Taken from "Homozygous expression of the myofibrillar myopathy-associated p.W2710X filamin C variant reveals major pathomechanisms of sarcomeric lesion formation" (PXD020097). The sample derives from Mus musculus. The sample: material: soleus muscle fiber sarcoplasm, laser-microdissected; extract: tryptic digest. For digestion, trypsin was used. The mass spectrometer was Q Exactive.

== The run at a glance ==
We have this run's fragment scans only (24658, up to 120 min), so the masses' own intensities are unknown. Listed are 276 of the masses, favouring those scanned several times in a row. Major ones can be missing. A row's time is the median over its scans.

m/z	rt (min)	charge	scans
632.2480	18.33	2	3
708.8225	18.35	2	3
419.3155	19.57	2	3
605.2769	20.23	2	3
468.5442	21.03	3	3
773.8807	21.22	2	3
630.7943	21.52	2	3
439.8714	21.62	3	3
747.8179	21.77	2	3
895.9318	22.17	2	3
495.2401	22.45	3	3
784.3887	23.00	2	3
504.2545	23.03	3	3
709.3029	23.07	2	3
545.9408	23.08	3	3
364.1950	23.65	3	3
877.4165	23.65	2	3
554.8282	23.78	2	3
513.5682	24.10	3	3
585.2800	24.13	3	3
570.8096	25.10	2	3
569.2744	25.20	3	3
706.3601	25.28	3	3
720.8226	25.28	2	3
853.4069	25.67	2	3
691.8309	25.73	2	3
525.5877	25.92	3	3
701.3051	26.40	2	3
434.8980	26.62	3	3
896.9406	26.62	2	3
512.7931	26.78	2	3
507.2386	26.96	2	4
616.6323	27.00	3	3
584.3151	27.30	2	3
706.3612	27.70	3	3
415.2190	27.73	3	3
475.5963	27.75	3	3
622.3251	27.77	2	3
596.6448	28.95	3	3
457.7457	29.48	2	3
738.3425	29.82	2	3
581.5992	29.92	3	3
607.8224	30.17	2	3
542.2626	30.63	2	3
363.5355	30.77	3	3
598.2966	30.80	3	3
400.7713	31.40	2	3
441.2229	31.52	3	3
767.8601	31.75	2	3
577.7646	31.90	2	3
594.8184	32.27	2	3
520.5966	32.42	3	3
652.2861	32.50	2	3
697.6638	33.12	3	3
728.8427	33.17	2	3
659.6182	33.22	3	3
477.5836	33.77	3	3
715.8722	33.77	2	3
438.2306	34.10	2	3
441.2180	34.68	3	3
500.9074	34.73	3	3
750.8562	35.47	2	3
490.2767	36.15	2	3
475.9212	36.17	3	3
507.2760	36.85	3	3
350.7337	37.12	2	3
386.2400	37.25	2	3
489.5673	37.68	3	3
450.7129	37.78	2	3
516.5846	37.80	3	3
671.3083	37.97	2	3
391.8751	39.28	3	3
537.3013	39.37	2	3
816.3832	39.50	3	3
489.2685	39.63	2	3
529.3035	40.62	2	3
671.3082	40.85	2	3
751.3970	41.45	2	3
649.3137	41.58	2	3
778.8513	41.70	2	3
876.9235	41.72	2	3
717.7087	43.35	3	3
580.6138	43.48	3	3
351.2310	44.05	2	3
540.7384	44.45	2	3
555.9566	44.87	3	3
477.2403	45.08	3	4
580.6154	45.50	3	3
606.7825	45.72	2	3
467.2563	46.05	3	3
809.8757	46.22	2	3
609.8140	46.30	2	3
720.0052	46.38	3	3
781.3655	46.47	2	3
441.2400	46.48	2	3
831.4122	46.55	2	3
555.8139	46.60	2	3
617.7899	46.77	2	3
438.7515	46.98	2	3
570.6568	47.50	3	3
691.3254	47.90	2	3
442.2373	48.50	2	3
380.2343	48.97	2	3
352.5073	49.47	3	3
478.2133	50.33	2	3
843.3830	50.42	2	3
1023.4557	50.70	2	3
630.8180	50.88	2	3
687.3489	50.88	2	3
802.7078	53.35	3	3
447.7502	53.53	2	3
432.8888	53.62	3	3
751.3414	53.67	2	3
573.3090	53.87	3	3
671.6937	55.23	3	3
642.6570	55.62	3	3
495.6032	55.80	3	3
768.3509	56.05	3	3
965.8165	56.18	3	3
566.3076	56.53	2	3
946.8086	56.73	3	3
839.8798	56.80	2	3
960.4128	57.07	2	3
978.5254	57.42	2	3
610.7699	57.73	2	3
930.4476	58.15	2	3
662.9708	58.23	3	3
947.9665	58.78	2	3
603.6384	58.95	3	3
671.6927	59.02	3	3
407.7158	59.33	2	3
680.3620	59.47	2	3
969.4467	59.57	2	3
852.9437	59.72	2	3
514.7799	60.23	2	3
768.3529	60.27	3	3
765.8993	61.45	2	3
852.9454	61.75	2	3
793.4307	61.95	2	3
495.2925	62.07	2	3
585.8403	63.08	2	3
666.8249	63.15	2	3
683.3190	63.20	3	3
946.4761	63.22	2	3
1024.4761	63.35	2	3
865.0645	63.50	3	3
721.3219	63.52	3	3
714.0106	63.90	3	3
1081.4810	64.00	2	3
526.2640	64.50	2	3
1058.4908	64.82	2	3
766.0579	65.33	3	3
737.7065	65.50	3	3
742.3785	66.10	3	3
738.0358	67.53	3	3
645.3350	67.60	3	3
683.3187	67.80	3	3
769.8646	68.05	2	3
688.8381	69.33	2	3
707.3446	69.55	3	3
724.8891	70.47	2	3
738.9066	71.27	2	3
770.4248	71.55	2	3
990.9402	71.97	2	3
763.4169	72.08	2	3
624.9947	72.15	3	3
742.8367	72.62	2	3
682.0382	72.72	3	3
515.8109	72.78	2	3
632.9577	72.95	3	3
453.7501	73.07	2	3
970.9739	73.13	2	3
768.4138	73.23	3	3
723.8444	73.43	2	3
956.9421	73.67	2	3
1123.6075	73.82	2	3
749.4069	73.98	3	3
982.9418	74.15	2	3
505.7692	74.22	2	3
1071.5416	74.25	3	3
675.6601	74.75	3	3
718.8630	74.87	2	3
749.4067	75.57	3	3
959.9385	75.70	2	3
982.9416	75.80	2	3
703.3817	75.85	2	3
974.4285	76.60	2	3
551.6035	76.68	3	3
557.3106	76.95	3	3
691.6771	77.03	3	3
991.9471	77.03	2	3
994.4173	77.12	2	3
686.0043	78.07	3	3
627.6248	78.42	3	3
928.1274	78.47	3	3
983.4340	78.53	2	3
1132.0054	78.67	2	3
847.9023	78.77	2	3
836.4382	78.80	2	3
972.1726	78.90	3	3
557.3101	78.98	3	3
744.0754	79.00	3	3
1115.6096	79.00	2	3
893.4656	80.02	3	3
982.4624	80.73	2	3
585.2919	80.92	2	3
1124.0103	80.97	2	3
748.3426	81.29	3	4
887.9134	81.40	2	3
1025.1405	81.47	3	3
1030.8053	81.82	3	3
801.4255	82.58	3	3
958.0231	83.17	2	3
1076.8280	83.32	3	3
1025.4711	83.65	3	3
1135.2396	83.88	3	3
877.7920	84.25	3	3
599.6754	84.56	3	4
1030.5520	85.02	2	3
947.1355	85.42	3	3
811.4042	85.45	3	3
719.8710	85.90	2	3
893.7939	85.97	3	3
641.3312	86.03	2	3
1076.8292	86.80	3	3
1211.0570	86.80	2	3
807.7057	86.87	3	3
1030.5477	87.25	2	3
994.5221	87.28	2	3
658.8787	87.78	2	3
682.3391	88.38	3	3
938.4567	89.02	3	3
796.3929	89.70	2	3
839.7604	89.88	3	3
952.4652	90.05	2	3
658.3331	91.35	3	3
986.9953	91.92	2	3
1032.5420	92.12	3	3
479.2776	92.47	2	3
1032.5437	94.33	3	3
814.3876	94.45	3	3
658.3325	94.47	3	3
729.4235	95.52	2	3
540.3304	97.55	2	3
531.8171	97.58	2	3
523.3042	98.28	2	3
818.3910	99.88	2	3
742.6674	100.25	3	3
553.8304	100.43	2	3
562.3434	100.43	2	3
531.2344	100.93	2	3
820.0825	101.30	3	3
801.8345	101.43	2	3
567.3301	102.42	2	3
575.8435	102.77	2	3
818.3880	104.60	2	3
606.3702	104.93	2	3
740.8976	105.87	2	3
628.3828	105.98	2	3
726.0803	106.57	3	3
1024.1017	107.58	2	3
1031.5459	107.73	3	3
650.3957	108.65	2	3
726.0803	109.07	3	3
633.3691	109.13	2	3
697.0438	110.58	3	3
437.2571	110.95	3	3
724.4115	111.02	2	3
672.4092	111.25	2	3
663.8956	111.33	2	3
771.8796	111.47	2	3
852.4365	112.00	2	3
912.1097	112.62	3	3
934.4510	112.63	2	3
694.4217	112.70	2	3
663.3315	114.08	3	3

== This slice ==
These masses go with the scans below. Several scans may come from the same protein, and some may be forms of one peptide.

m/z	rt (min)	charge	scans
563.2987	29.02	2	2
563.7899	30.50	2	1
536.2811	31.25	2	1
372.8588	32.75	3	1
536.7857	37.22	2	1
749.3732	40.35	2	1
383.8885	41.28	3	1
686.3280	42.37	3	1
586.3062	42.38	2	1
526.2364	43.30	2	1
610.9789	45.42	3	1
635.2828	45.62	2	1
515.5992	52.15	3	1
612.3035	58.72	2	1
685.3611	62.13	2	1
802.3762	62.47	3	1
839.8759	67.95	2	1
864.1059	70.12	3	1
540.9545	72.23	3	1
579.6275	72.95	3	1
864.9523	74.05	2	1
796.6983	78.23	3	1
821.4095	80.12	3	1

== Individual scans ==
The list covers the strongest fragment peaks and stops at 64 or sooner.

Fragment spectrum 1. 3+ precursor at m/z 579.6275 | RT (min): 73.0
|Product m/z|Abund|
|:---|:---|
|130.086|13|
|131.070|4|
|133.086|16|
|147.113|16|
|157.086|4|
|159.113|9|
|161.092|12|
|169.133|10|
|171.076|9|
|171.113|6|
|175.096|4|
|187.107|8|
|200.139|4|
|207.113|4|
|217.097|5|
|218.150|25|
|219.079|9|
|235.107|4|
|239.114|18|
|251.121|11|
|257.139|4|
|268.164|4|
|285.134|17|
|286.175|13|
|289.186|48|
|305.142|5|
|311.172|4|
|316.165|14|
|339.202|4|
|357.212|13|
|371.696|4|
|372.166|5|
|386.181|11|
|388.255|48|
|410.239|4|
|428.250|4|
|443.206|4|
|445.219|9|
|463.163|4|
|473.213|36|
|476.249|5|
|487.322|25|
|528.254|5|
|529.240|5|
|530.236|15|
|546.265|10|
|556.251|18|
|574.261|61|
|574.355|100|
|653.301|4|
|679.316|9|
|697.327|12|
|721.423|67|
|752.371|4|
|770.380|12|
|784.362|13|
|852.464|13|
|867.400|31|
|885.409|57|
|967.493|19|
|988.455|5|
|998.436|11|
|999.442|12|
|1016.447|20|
Call: TSFHTPVDMFSVVAAK (prob. 0.99)
Source protein: Nebulin (Neb, A0A571BF58)
Peak labels:
574.355 y6
721.423 y7
574.261 b5
885.409 b8
388.255 y4
289.186 y3
473.213 b4
867.400 b8-H2O
218.150 y2
487.322 y5
1016.447 b9
967.493 y9
239.114 internal HT
556.251 b5-H2O
285.134 internal FH
147.113 y1
852.464 y8
357.212 internal SVVA
286.175 internal SVV
130.086 y1-NH3
999.442 b9-H2O 13C
770.380 b7
161.092 a2
386.181 internal FHT
998.436 b9-H2O
546.265 a5
171.076 b2-H2O
445.219 a4
159.113 internal SV-CO
187.107 internal SV
171.113 internal VA
372.166 internal SFH
217.097 internal SF-H2O
988.455 a9
268.164 internal SVV-H2O
653.301 b6-H2O
443.206 b8++
752.371 b7-H2O
257.139 internal FH-CO
207.113 internal SF-CO
235.107 internal SF
200.139 y2-H2O

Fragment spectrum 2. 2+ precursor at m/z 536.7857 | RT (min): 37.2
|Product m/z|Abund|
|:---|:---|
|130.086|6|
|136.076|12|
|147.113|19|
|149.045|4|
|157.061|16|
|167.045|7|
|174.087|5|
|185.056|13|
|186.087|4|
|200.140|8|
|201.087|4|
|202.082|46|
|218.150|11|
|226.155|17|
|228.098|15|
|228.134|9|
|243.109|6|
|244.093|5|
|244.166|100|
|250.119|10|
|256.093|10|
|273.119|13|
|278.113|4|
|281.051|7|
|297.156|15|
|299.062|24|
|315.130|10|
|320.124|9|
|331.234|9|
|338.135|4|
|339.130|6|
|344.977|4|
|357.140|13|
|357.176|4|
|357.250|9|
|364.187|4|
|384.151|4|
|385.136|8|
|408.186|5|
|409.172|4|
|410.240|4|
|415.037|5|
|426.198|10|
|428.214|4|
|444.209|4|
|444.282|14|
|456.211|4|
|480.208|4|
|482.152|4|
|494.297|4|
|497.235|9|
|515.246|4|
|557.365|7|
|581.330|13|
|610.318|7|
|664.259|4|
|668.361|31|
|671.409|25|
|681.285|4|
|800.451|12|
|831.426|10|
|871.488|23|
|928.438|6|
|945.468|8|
Call: SNAENISIPK (prob. 0.99)
Source protein: Nebulin (Neb, A0A571BF58)
Peak labels:
244.166 y2
202.082 b2
671.409 y6
871.488 y8
147.113 y1
226.155 y2-H2O
444.282 y4
273.119 b3
185.056 b2-NH3
800.451 y7
315.130 internal NAE
256.093 b3-NH3
357.250 y3
228.134 internal NI
200.140 internal NI-CO
385.136 b4-NH3
557.365 y5
130.086 y1-NH3
174.087 a2
244.093 internal EN
201.087 internal AE
186.087 internal NA
357.176 internal ENI
384.151 b4-H2O
444.209 internal ENIS
428.214 internal AENI

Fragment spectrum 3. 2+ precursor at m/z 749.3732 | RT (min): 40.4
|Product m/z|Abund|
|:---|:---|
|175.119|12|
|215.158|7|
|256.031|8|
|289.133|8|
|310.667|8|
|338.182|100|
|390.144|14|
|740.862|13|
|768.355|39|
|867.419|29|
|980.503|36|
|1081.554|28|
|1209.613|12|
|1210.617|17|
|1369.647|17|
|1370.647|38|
Call: KC[Carbamidomethyl]QTLVSDIDYR (prob. 0.99)
Source protein: Nebulin (Neb, A0A571BF58)
Peak labels:
338.182 y2
768.355 y6
980.503 y8
867.419 y7
1081.554 y9
1369.647 y11
1210.617 y10 13C
390.144 internal C[Carbamidomethyl]QT
740.862 precursor-NH3++
1209.613 y10
175.119 y1
289.133 b2

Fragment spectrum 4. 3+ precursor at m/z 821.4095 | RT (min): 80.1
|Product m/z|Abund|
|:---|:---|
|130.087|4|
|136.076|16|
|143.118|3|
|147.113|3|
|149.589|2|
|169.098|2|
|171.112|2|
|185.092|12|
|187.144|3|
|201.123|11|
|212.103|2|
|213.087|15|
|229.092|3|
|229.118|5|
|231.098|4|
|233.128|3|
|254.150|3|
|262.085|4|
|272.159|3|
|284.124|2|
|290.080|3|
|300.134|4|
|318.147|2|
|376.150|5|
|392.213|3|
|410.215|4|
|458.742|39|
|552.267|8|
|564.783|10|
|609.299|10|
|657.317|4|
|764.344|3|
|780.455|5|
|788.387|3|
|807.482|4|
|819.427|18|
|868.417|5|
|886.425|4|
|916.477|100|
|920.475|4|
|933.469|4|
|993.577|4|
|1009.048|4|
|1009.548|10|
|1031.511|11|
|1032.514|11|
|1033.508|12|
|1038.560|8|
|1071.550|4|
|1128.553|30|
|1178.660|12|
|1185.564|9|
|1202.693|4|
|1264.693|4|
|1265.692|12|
Call: GLTEQQTQFTSLPDPPEVEFAK (prob. 0.90)
Source protein: Nebulin (Neb, A0A571BF58)
Peak labels:
916.477 y8
458.742 y8++
1128.553 y10
819.427 y7
213.087 internal PD
185.092 internal PD-CO
1033.508 b9
1032.514 y9 13C
1031.511 y9
201.123 y2-NH3
564.783 y10++
552.267 internal PPEVE
229.118 internal EV
868.417 b8-H2O
886.425 b8
231.098 internal TE
657.317 b6
410.215 y7++
130.087 y1-NH3
143.118 a2
272.159 b3
254.150 b3-H2O
147.113 y1
171.112 b2

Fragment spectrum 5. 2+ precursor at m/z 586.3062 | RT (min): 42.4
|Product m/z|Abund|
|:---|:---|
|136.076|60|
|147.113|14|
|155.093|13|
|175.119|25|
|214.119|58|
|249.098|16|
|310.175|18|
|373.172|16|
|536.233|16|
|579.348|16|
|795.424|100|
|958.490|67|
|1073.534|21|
Call: VNYSEK[Formyl]LYK (prob. 0.90)
Source protein: Nebulin (Neb, A0A571BF58)
Peak labels:
795.424 y6
958.490 y7
136.076 imm Y
214.119 b2
310.175 y2
536.233 internal YSEK[Formyl]
373.172 internal SEK[Formyl]
579.348 y4
147.113 y1

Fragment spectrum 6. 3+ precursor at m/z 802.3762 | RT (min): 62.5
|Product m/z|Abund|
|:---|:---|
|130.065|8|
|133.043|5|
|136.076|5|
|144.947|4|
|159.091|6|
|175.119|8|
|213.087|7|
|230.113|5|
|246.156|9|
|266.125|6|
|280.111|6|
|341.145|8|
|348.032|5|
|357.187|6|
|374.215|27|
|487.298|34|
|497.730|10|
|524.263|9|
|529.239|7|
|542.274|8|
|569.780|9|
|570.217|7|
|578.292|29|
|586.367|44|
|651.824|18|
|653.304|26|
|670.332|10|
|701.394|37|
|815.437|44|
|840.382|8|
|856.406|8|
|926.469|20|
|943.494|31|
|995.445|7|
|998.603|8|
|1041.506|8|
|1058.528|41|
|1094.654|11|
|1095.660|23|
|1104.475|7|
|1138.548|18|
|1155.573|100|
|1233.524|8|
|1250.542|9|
Call: QYLHQWSC[Carbamidomethyl]FPDQNDVIQAR (prob. 0.99)
Source protein: Nebulin (Neb, A0A571BF58)
Peak labels:
1155.573 y10
586.367 y5
815.437 y7
1058.528 y9
701.394 y6
487.298 y4
943.494 y8
578.292 y10++
374.215 y3
653.304 b5-NH3
926.469 y8-NH3
651.824 y11++
1138.548 y10-NH3
670.332 b5
524.263 b4-H2O
246.156 y2
1250.542 b9
569.780 y10-NH3++
1233.524 b9-NH3
542.274 b4
341.145 internal PDQ
856.406 b6
175.119 y1
1041.506 y9-NH3
570.217 internal PDQND
213.087 internal PD
159.091 imm W
266.125 internal HQ
357.187 y3-NH3
136.076 imm Y
133.043 imm C(cam)

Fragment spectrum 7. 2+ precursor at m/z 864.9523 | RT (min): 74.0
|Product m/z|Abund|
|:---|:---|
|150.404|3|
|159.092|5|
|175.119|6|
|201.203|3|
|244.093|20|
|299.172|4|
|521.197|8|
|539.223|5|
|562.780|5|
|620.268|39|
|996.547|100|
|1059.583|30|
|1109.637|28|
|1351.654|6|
Call: [Carbamidomethyl]-ADYNVLPASENPLLR (prob. 0.40)
Source protein: Nebulin (Neb, A0A571BF58), if the peptide is right
Peak labels:
996.547 y9
620.268 b5
1109.637 y10
244.093 b2
521.197 b4
175.119 y1

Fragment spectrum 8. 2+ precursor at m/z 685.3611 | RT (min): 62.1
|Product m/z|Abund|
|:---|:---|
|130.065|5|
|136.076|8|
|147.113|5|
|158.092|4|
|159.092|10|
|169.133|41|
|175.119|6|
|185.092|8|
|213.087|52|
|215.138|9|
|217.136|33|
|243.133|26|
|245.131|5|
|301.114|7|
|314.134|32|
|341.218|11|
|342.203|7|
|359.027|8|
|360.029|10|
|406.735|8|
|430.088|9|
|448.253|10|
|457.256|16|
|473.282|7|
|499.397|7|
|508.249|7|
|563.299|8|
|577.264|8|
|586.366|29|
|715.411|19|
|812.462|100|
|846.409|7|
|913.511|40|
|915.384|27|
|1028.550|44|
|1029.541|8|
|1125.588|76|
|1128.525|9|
Call: IMPDTPEINLAR (prob. 0.99)
Source protein: Nebulin (Neb, A0A571BF58)
Peak labels:
812.462 y7
1125.588 y10
213.087 internal PD
913.511 y8
217.136 a2
314.134 internal PDT
586.366 y5
243.133 internal EI
715.411 y6
457.256 y8++
341.218 internal INL
448.253 y8-H2O++
215.138 internal EI-CO
406.735 y7++
185.092 internal PD-CO
563.299 y10++
473.282 y4
175.119 y1
245.131 b2
158.092 y1-NH3

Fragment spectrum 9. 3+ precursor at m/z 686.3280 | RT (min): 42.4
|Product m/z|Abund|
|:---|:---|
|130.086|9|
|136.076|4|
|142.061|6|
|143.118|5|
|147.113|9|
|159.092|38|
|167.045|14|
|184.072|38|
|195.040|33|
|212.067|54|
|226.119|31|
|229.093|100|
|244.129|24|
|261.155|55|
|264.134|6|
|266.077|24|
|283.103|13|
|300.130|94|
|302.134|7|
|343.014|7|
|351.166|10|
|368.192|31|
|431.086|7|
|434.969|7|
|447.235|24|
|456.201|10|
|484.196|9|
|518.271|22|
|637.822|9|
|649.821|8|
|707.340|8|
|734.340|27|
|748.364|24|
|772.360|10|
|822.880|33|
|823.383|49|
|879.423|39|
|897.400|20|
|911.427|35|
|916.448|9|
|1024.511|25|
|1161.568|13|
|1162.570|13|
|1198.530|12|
Call: NNAITMNHHLYTEAWNK (prob. 0.99)
Source protein: Nebulin (Neb, A0A571BF58)
Peak labels:
229.093 b2
300.130 b3
261.155 y2
212.067 b2-NH3
823.383 y13++ 13C
879.423 y14++
159.092 imm W
911.427 y7
822.880 y13++
1024.511 y8
748.364 y6
244.129 y2-NH3
447.235 y3
518.271 y4
1162.570 y9 13C
283.103 b3-NH3
1161.568 y9
772.360 y12++
484.196 internal TMNH
147.113 y1
130.086 y1-NH3
649.821 y10++
302.134 internal TEA
136.076 imm Y

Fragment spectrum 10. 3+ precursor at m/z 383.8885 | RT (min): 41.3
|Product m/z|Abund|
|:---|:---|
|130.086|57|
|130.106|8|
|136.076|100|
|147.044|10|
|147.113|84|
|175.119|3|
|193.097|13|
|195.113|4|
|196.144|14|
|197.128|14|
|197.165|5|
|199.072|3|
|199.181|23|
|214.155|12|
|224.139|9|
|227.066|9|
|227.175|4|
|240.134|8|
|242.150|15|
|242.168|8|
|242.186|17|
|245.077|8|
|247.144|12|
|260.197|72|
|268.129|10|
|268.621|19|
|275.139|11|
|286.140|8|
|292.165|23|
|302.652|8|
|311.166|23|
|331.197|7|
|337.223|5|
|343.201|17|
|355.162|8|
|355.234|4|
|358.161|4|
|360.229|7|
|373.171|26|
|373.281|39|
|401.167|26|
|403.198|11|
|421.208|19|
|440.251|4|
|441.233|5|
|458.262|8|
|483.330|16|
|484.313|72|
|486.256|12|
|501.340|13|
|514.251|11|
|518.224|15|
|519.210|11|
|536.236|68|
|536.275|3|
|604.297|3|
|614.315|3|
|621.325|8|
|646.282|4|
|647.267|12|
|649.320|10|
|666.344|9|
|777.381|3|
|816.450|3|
Call: YKEDLQILK (prob. 0.99)
Source protein: Nebulin (Neb, A0A571BF58)
Peak labels:
136.076 imm Y
147.113 y1
260.197 y2
484.313 y4-NH3
536.236 b4
130.086 y1-NH3
373.281 y3
373.171 internal KED
292.165 b2
199.181 internal IL-CO
421.208 b3
268.621 b4++
242.186 y2-H2O
483.330 y4-H2O
242.150 internal LQ
518.224 b4-H2O
501.340 y4
486.256 internal KEDL
214.155 internal LQ-CO
275.139 b2-NH3
403.198 b3-H2O
519.210 b4-NH3
649.320 b5
227.066 internal ED-H2O
245.077 internal ED
355.162 internal KED-H2O
621.325 a5
355.234 internal LQI
358.161 internal EDL
227.175 internal IL
777.381 b6

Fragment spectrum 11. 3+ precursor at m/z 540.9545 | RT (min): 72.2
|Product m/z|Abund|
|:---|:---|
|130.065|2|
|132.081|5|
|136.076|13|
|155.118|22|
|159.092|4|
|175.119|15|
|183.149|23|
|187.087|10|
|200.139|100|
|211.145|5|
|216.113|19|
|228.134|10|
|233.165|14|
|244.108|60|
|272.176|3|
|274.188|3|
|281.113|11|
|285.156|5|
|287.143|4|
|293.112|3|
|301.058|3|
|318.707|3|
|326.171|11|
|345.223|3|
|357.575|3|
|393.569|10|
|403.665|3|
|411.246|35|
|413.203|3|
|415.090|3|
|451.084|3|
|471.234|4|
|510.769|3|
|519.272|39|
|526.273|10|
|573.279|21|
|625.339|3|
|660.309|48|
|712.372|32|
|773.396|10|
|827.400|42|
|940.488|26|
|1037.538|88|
Call: [Carbamidomethyl]-GIGWIPLDSVDHVR (prob. 0.70)
Source protein: Nebulin (Neb, A0A571BF58), if the peptide is right
Peak labels:
200.139 a2
1037.538 y9
244.108 internal GW
827.400 y7
519.272 y9++
411.246 y3
712.372 y6
940.488 y8
183.149 internal IP-CO
216.113 internal GW-CO
175.119 y1
326.171 internal PLD
526.273 y4
228.134 b2
211.145 internal IP
285.156 b3
471.234 b4
159.092 imm W
625.339 y5
413.203 internal PLDS
274.188 y2

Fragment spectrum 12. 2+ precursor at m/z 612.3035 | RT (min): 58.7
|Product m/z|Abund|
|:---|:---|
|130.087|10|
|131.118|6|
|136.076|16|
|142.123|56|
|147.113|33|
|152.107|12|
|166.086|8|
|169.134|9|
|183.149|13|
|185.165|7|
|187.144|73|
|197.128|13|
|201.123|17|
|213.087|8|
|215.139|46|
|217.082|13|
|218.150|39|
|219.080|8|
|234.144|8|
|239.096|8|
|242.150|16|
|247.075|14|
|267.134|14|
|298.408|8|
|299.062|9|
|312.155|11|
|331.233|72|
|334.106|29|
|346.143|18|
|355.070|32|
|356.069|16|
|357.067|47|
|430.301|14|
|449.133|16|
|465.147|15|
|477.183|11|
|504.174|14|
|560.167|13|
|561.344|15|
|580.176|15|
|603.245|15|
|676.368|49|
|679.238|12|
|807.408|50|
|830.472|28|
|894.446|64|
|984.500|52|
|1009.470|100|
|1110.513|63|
Call: LTDSMDMVLAK (prob. 0.99)
Source protein: Nebulin (Neb, A0A571BF58)
Peak labels:
1009.470 y9
187.144 a2
331.233 y3
894.446 y8
1110.513 y10
807.408 y7
676.368 y6
215.139 b2
218.150 y2
147.113 y1
334.106 internal DSM
346.143 internal DMV
201.123 y2-NH3
449.133 internal DSMD
465.147 internal SMDM
561.344 y5
247.075 internal MD
430.301 y4
217.082 internal TD
197.128 b2-H2O
312.155 b3-H2O
477.183 internal MDMV
130.087 y1-NH3
219.080 internal SM

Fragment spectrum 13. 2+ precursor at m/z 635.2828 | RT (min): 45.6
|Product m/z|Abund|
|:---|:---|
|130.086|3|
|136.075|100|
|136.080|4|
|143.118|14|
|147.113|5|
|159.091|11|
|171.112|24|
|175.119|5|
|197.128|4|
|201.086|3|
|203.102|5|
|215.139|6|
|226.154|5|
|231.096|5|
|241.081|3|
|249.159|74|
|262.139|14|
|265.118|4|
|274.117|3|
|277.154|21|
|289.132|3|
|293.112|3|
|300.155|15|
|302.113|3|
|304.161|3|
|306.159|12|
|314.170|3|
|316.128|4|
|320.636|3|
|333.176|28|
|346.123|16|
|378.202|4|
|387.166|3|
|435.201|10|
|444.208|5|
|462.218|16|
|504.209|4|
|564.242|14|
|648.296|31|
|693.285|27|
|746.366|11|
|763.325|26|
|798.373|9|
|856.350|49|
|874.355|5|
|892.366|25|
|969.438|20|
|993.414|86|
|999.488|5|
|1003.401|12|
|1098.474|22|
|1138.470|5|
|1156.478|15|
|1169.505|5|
Call: LYTEDWEADK (prob. 0.99)
Source protein: Nebulin (Neb, A0A571BF58)
Peak labels:
136.075 imm Y
993.414 y8
249.159 a2
648.296 y5
333.176 y3
763.325 y6
892.366 y7
277.154 b2
346.123 internal TED
462.218 y4
1156.478 y9
262.139 y2
159.091 imm W
147.113 y1
444.208 y4-H2O
231.096 internal TE
203.102 internal TE-CO
1138.470 y9-H2O
874.355 y7-H2O
378.202 b3
265.118 internal YT
316.128 internal WE
302.113 internal DW
130.086 y1-NH3
387.166 internal WEA
201.086 internal EA
274.117 internal DW-CO
Probable co-eluting peptide: VAELYEEEMR, charge 2, m/z 634.79; its peaks: b2 171.112, y1 175.119, b3 300.155, y2 306.159, y3 435.201, y4 564.242, y5 693.285, y6 856.350, y7 969.438, y8 1098.474, y9 1169.505

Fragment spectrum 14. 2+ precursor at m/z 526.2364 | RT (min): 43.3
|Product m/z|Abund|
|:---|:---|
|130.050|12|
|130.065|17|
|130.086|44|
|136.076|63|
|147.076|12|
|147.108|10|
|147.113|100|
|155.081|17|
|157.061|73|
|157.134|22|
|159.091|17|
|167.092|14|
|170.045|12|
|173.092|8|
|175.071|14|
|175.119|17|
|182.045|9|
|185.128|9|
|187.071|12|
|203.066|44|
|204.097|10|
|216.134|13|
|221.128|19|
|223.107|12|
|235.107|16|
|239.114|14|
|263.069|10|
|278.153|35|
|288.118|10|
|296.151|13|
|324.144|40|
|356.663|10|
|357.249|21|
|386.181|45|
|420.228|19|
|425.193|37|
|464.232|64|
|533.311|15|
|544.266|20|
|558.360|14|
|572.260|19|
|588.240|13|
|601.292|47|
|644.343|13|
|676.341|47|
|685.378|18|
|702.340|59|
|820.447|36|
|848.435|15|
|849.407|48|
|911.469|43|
Call: SDFTHWMK (prob. 0.99)
Source protein: Nebulin (Neb, A0A571BF58)
Peak labels:
147.113 y1
464.232 y3
702.340 y5
849.407 y6
601.292 y4
386.181 internal FTH
130.086 y1-NH3
203.066 b2
425.193 internal THW
278.153 y2
572.260 internal FTHW
159.091 imm W
175.071 a2
588.240 b5

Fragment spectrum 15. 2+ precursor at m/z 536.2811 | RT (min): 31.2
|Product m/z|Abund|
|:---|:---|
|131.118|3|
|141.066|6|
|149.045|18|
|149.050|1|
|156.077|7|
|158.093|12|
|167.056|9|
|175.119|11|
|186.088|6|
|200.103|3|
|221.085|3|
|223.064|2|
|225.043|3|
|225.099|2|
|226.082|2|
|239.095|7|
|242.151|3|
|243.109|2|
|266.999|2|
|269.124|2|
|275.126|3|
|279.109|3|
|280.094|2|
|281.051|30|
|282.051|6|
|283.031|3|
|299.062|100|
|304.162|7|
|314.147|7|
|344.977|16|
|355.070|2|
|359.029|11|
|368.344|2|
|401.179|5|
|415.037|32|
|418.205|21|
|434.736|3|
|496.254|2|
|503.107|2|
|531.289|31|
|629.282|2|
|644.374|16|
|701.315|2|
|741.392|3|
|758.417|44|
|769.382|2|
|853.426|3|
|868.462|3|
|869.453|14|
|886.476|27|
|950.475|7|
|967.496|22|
Call: NAQNLLNER (prob. 0.99)
Source protein: Nebulin (Neb, A0A571BF58)
Peak labels:
758.417 y6
531.289 y4
886.476 y7
418.205 y3
644.374 y5
869.453 y7-NH3
158.093 a2
175.119 y1
314.147 b3
304.162 y2
186.088 b2
401.179 y3-NH3
434.736 y7-H2O++
741.392 y6-NH3
868.462 y7-H2O

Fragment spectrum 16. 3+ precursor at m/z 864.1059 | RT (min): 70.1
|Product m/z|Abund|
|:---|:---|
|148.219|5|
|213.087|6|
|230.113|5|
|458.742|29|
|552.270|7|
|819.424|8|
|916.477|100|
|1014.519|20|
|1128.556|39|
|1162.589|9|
Relative to scan 4, this peptide measures about 128.09 Da heavier. Shared peaks include scan 4's y7, y8, y8++ and y10. Shifted by that mass: that scan's b8 to 1014.519 (b9 here).
Call: KGLTEQQTQFTSLPDPPEVEFAK (prob. 0.60)
Source protein: Nebulin (Neb, A0A571BF58), if the peptide is right
Peak labels:
916.477 y8
1128.556 y10
458.742 y8++
1014.519 b9
819.424 y7
552.270 internal PPEVE
213.087 internal PD
230.113 internal QT

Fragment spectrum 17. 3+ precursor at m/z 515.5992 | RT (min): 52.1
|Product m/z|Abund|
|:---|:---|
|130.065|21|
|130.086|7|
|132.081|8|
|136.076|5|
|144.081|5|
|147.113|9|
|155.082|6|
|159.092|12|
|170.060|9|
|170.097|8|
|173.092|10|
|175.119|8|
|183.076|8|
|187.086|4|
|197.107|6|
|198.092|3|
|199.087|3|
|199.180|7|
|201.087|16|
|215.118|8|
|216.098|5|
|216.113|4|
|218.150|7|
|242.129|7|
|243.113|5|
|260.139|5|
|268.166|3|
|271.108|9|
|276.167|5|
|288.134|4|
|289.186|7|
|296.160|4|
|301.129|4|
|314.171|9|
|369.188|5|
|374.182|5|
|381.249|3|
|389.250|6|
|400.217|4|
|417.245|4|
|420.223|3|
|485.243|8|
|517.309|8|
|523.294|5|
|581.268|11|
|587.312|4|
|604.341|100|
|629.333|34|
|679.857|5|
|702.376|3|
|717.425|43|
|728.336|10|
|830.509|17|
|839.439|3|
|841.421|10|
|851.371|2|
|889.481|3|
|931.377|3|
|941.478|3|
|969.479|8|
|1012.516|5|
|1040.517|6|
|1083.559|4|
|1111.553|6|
Call: WTPDRPDFIQAAK (prob. 0.99)
Source protein: Nebulin (Neb, A0A571BF58)
Peak labels:
629.333 y11++
159.092 imm W
147.113 y1
289.186 y3
218.150 y2
130.086 y1-NH3
679.857 y12++
523.294 y9++
260.139 a2
288.134 b2
417.245 y4
400.217 y4-NH3
889.481 y8
851.371 b7-NH3
Probable co-eluting peptide: EALISQLTR, charge 2, m/z 515.80; its peaks: y1 175.119, b2 201.087, y2 276.167, b3 314.171, y3 389.250, y4 517.309, y5 604.341, y6 717.425, y7 830.509

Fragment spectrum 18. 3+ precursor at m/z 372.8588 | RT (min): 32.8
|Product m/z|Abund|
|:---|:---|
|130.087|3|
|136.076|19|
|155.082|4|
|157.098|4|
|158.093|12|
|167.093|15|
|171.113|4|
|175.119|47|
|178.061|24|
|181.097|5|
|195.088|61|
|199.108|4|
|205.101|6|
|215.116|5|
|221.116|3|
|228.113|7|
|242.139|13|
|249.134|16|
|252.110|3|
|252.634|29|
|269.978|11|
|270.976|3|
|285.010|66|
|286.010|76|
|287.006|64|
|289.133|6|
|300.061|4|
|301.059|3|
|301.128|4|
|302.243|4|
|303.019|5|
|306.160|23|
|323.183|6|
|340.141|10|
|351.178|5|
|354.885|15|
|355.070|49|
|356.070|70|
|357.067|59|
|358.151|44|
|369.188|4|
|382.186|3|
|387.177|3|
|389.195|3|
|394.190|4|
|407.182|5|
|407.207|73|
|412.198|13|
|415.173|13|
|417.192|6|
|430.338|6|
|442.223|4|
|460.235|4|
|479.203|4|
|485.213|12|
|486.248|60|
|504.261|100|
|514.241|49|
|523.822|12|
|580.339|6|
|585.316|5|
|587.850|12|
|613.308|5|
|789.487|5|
Call: GHYVGVPTMR (prob. 0.99)
Source protein: Nebulin (Neb, A0A571BF58)
Peak labels:
504.261 y4
407.207 y3
195.088 b2
486.248 y4-H2O
514.241 b5
175.119 y1
358.151 b3
252.634 y4++
306.160 y2
136.076 imm Y
167.093 a2
158.093 y1-NH3
340.141 b3-H2O
289.133 y2-NH3
585.316 y5-H2O
181.097 internal PT-H2O
613.308 b6
199.108 internal PT
157.098 internal VG
301.128 internal HY
171.113 internal PT-CO
389.195 y3-H2O

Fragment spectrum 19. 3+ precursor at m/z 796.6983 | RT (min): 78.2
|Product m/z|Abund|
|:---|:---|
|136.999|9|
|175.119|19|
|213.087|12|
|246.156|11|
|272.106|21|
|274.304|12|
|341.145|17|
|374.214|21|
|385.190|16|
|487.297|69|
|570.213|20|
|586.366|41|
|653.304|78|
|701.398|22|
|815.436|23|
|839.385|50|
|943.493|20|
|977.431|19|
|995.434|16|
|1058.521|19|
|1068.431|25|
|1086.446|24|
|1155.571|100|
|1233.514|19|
Compared with scan 6, this peptide measures about 17.03 Da lighter. Shared peaks include that scan's y3, y4, y5, y6, y7, y8, y9 and y10. Moved by the same mass: scan 6's b5 to 653.304, b6 to 839.385, b9 to 1233.514.
Call: [Gln->pyro-Glu]-QYLHQWSC[Carbamidomethyl]FPDQNDVIQAR (prob. 0.99)
Source protein: Nebulin (Neb, A0A571BF58)
Peak labels:
1155.571 y10
653.304 b5
487.297 y4
839.385 b6
586.366 y5
1068.431 b8-H2O
1086.446 b8
815.436 y7
701.398 y6
374.214 y3
943.493 y8
570.213 internal PDQND
1233.514 b9
175.119 y1
1058.521 y9
341.145 internal PDQ
213.087 internal PD
246.156 y2

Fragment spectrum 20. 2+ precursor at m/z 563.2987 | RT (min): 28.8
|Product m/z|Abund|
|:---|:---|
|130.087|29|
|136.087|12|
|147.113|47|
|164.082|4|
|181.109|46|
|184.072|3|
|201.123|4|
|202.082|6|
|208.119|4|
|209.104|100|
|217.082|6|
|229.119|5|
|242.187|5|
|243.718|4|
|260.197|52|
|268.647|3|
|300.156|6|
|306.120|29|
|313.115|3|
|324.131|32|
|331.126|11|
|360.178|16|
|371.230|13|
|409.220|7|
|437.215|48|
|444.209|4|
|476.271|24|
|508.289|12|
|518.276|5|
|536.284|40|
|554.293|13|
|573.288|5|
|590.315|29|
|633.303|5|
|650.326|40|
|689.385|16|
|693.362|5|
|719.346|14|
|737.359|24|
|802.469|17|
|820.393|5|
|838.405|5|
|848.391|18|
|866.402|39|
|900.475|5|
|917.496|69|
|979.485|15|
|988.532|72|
Call: HADLVNSELK (prob. 0.99)
Source protein: Nebulin (Neb, A0A571BF58)
Peak labels:
209.104 b2
988.532 y9
917.496 y8
260.197 y2
437.215 b4
147.113 y1
181.109 a2
650.326 b6
536.284 b5
866.402 b8
324.131 b3
590.315 y5
306.120 b3-H2O
130.087 y1-NH3
737.359 b7
476.271 y4
848.391 b8-H2O
802.469 y7
689.385 y6
360.178 b7-H2O++
979.485 b9
719.346 b7-H2O
371.230 y3-H2O
554.293 precursor-H2O++
508.289 a5
331.126 internal NSE
409.220 a4
217.082 internal SE
202.082 internal NS
300.156 internal ADL
633.303 b6-NH3
573.288 y5-NH3
229.119 internal DL
518.276 b5-H2O
242.187 y2-H2O
838.405 a8
900.475 y8-NH3
201.123 internal DL-CO
444.209 internal NSEL
313.115 internal NSE-H2O
268.647 b5++
184.072 internal NS-H2O

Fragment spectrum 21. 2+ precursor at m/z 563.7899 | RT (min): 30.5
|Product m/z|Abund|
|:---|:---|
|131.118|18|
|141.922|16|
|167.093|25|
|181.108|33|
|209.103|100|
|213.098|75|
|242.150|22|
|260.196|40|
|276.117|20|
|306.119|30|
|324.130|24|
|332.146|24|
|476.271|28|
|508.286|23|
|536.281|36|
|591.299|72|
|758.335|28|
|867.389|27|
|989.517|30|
Relative to scan 20, the neutral mass is about 0.98 Da heavier. The peaks in common include scan 20's b2, b3, b5, y2 and y4. Moved by the same mass: scan 20's b8 to 867.389, y5 to 591.299, y9 to 989.517.
Call: HADLVN[Deamidated]SELK (prob. 0.98)
Source protein: Nebulin (Neb, A0A571BF58)
Peak labels:
209.103 b2
591.299 y5
260.196 y2
536.281 b5
181.108 a2
989.517 y9
306.119 b3-H2O
476.271 y4
867.389 b8
324.130 b3
508.286 a5

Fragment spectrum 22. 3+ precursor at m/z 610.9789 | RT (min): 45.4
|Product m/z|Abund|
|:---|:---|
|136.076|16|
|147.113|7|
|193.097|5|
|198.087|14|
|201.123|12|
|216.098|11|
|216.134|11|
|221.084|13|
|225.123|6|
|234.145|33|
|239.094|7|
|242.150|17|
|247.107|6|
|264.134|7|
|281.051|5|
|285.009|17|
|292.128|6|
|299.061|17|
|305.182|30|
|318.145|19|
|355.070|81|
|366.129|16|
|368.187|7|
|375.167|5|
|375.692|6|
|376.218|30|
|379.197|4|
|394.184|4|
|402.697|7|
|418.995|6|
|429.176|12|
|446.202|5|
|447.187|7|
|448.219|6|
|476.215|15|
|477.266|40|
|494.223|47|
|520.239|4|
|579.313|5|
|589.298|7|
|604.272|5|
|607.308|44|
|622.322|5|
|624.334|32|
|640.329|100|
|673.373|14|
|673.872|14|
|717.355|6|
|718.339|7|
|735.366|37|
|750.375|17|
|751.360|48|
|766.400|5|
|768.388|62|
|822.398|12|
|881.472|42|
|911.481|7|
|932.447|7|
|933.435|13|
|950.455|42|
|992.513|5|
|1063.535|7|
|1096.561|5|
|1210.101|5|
Call: KSYDLQSQLQYTAASK (prob. 0.99)
Source protein: Nebulin (Neb, A0A571BF58)
Peak labels:
640.329 y6
768.388 y7
751.360 y7-NH3
494.223 b4
607.308 b5
881.472 y8
950.455 b8
477.266 y5
735.366 b6
234.145 y2
376.218 y4
305.182 y3
750.375 y7-H2O
242.150 internal LQ
136.076 imm Y
366.129 internal SYD
476.215 b4-H2O
198.087 internal QS-H2O
933.435 b8-NH3
822.398 b7
216.134 b2
216.098 internal QS
147.113 y1
368.187 b6++
589.298 b5-H2O
1063.535 b9
264.134 internal QY-CO
932.447 b8-H2O
402.697 b7-H2O++
718.339 b6-NH3
717.355 b6-H2O
292.128 internal QY
375.692 y7-H2O++
622.322 y6-H2O
1096.561 y10
579.313 a5
379.197 b3
520.239 internal YDLQ

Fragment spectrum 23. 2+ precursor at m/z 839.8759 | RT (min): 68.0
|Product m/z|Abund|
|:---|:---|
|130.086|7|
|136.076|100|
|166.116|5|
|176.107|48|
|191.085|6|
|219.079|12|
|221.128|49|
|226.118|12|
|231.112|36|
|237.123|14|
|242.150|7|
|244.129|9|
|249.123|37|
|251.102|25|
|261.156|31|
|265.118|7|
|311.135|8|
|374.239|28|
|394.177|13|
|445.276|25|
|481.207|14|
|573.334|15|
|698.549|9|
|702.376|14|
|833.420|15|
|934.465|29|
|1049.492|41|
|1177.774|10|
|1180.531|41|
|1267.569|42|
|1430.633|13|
Call: FTYSMDTMEQALNK (prob. 0.99)
Source protein: Nebulin (Neb, A0A571BF58)
Peak labels:
136.076 imm Y
221.128 a2
1267.569 y11
1180.531 y10
1049.492 y9
249.123 b2
231.112 b2-H2O
261.156 y2
934.465 y8
374.239 y3
445.276 y4
251.102 internal YS
573.334 y5
833.420 y7
702.376 y6
481.207 b4-H2O
237.123 internal TY-CO
1430.633 y12
394.177 b3-H2O
219.079 internal SM
244.129 y2-NH3
130.086 y1-NH3
265.118 internal TY
191.085 internal SM-CO

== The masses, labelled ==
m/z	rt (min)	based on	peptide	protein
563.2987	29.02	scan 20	HADLVNSELK	Neb
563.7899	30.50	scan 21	HADLVN[Deamidated]SELK	Neb
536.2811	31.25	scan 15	NAQNLLNER	Neb
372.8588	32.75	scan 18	GHYVGVPTMR	Neb
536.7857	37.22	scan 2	SNAENISIPK	Neb
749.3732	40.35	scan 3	KC[Carbamidomethyl]QTLVSDIDYR	Neb
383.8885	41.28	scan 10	YKEDLQILK	Neb
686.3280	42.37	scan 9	NNAITMNHHLYTEAWNK	Neb
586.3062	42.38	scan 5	VNYSEK[Formyl]LYK	Neb
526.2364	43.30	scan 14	SDFTHWMK	Neb
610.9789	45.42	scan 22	KSYDLQSQLQYTAASK	Neb
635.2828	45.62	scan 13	LYTEDWEADK	Neb
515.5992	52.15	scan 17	WTPDRPDFIQAAK	Neb
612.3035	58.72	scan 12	LTDSMDMVLAK	Neb
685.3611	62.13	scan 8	IMPDTPEINLAR	Neb
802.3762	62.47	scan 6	QYLHQWSC[Carbamidomethyl]FPDQNDVIQAR	Neb
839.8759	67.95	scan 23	FTYSMDTMEQALNK	Neb
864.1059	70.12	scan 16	KGLTEQQTQFTSLPDPPEVEFAK (uncertain)	Neb, if the peptide is right
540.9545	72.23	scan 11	[Carbamidomethyl]-GIGWIPLDSVDHVR (uncertain)	Neb, if the peptide is right
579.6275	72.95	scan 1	TSFHTPVDMFSVVAAK	Neb
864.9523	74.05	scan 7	[Carbamidomethyl]-ADYNVLPASENPLLR (only a guess)	Neb, if the peptide is right
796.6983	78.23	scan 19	[Gln->pyro-Glu]-QYLHQWSC[Carbamidomethyl]FPDQNDVIQAR	Neb
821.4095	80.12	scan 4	GLTEQQTQFTSLPDPPEVEFAK	Neb

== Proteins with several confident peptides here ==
- Scans 1, 2, 3, 4, 5, 6, 8, 9, 10, 12, 13, 14, 15, 17, 18, 19, 20, 21, 22 and 23: 18 peptides of Nebulin (Neb, A0A571BF58). These scans cover residues 201-210, 240-261, 1677-1684, 1720-1733, 1862-1877, 2211-2221, 2708-2724, 2746-2754, 4376-4384, 4565-4583, 4652-4661, 4675-4686, 4795-4806, 4983-4992, 5209-5218, 5348-5363, 5815-5823 and 6319-6331 of its 7523 residues. Scans 7, 11 and 16 may belong here too.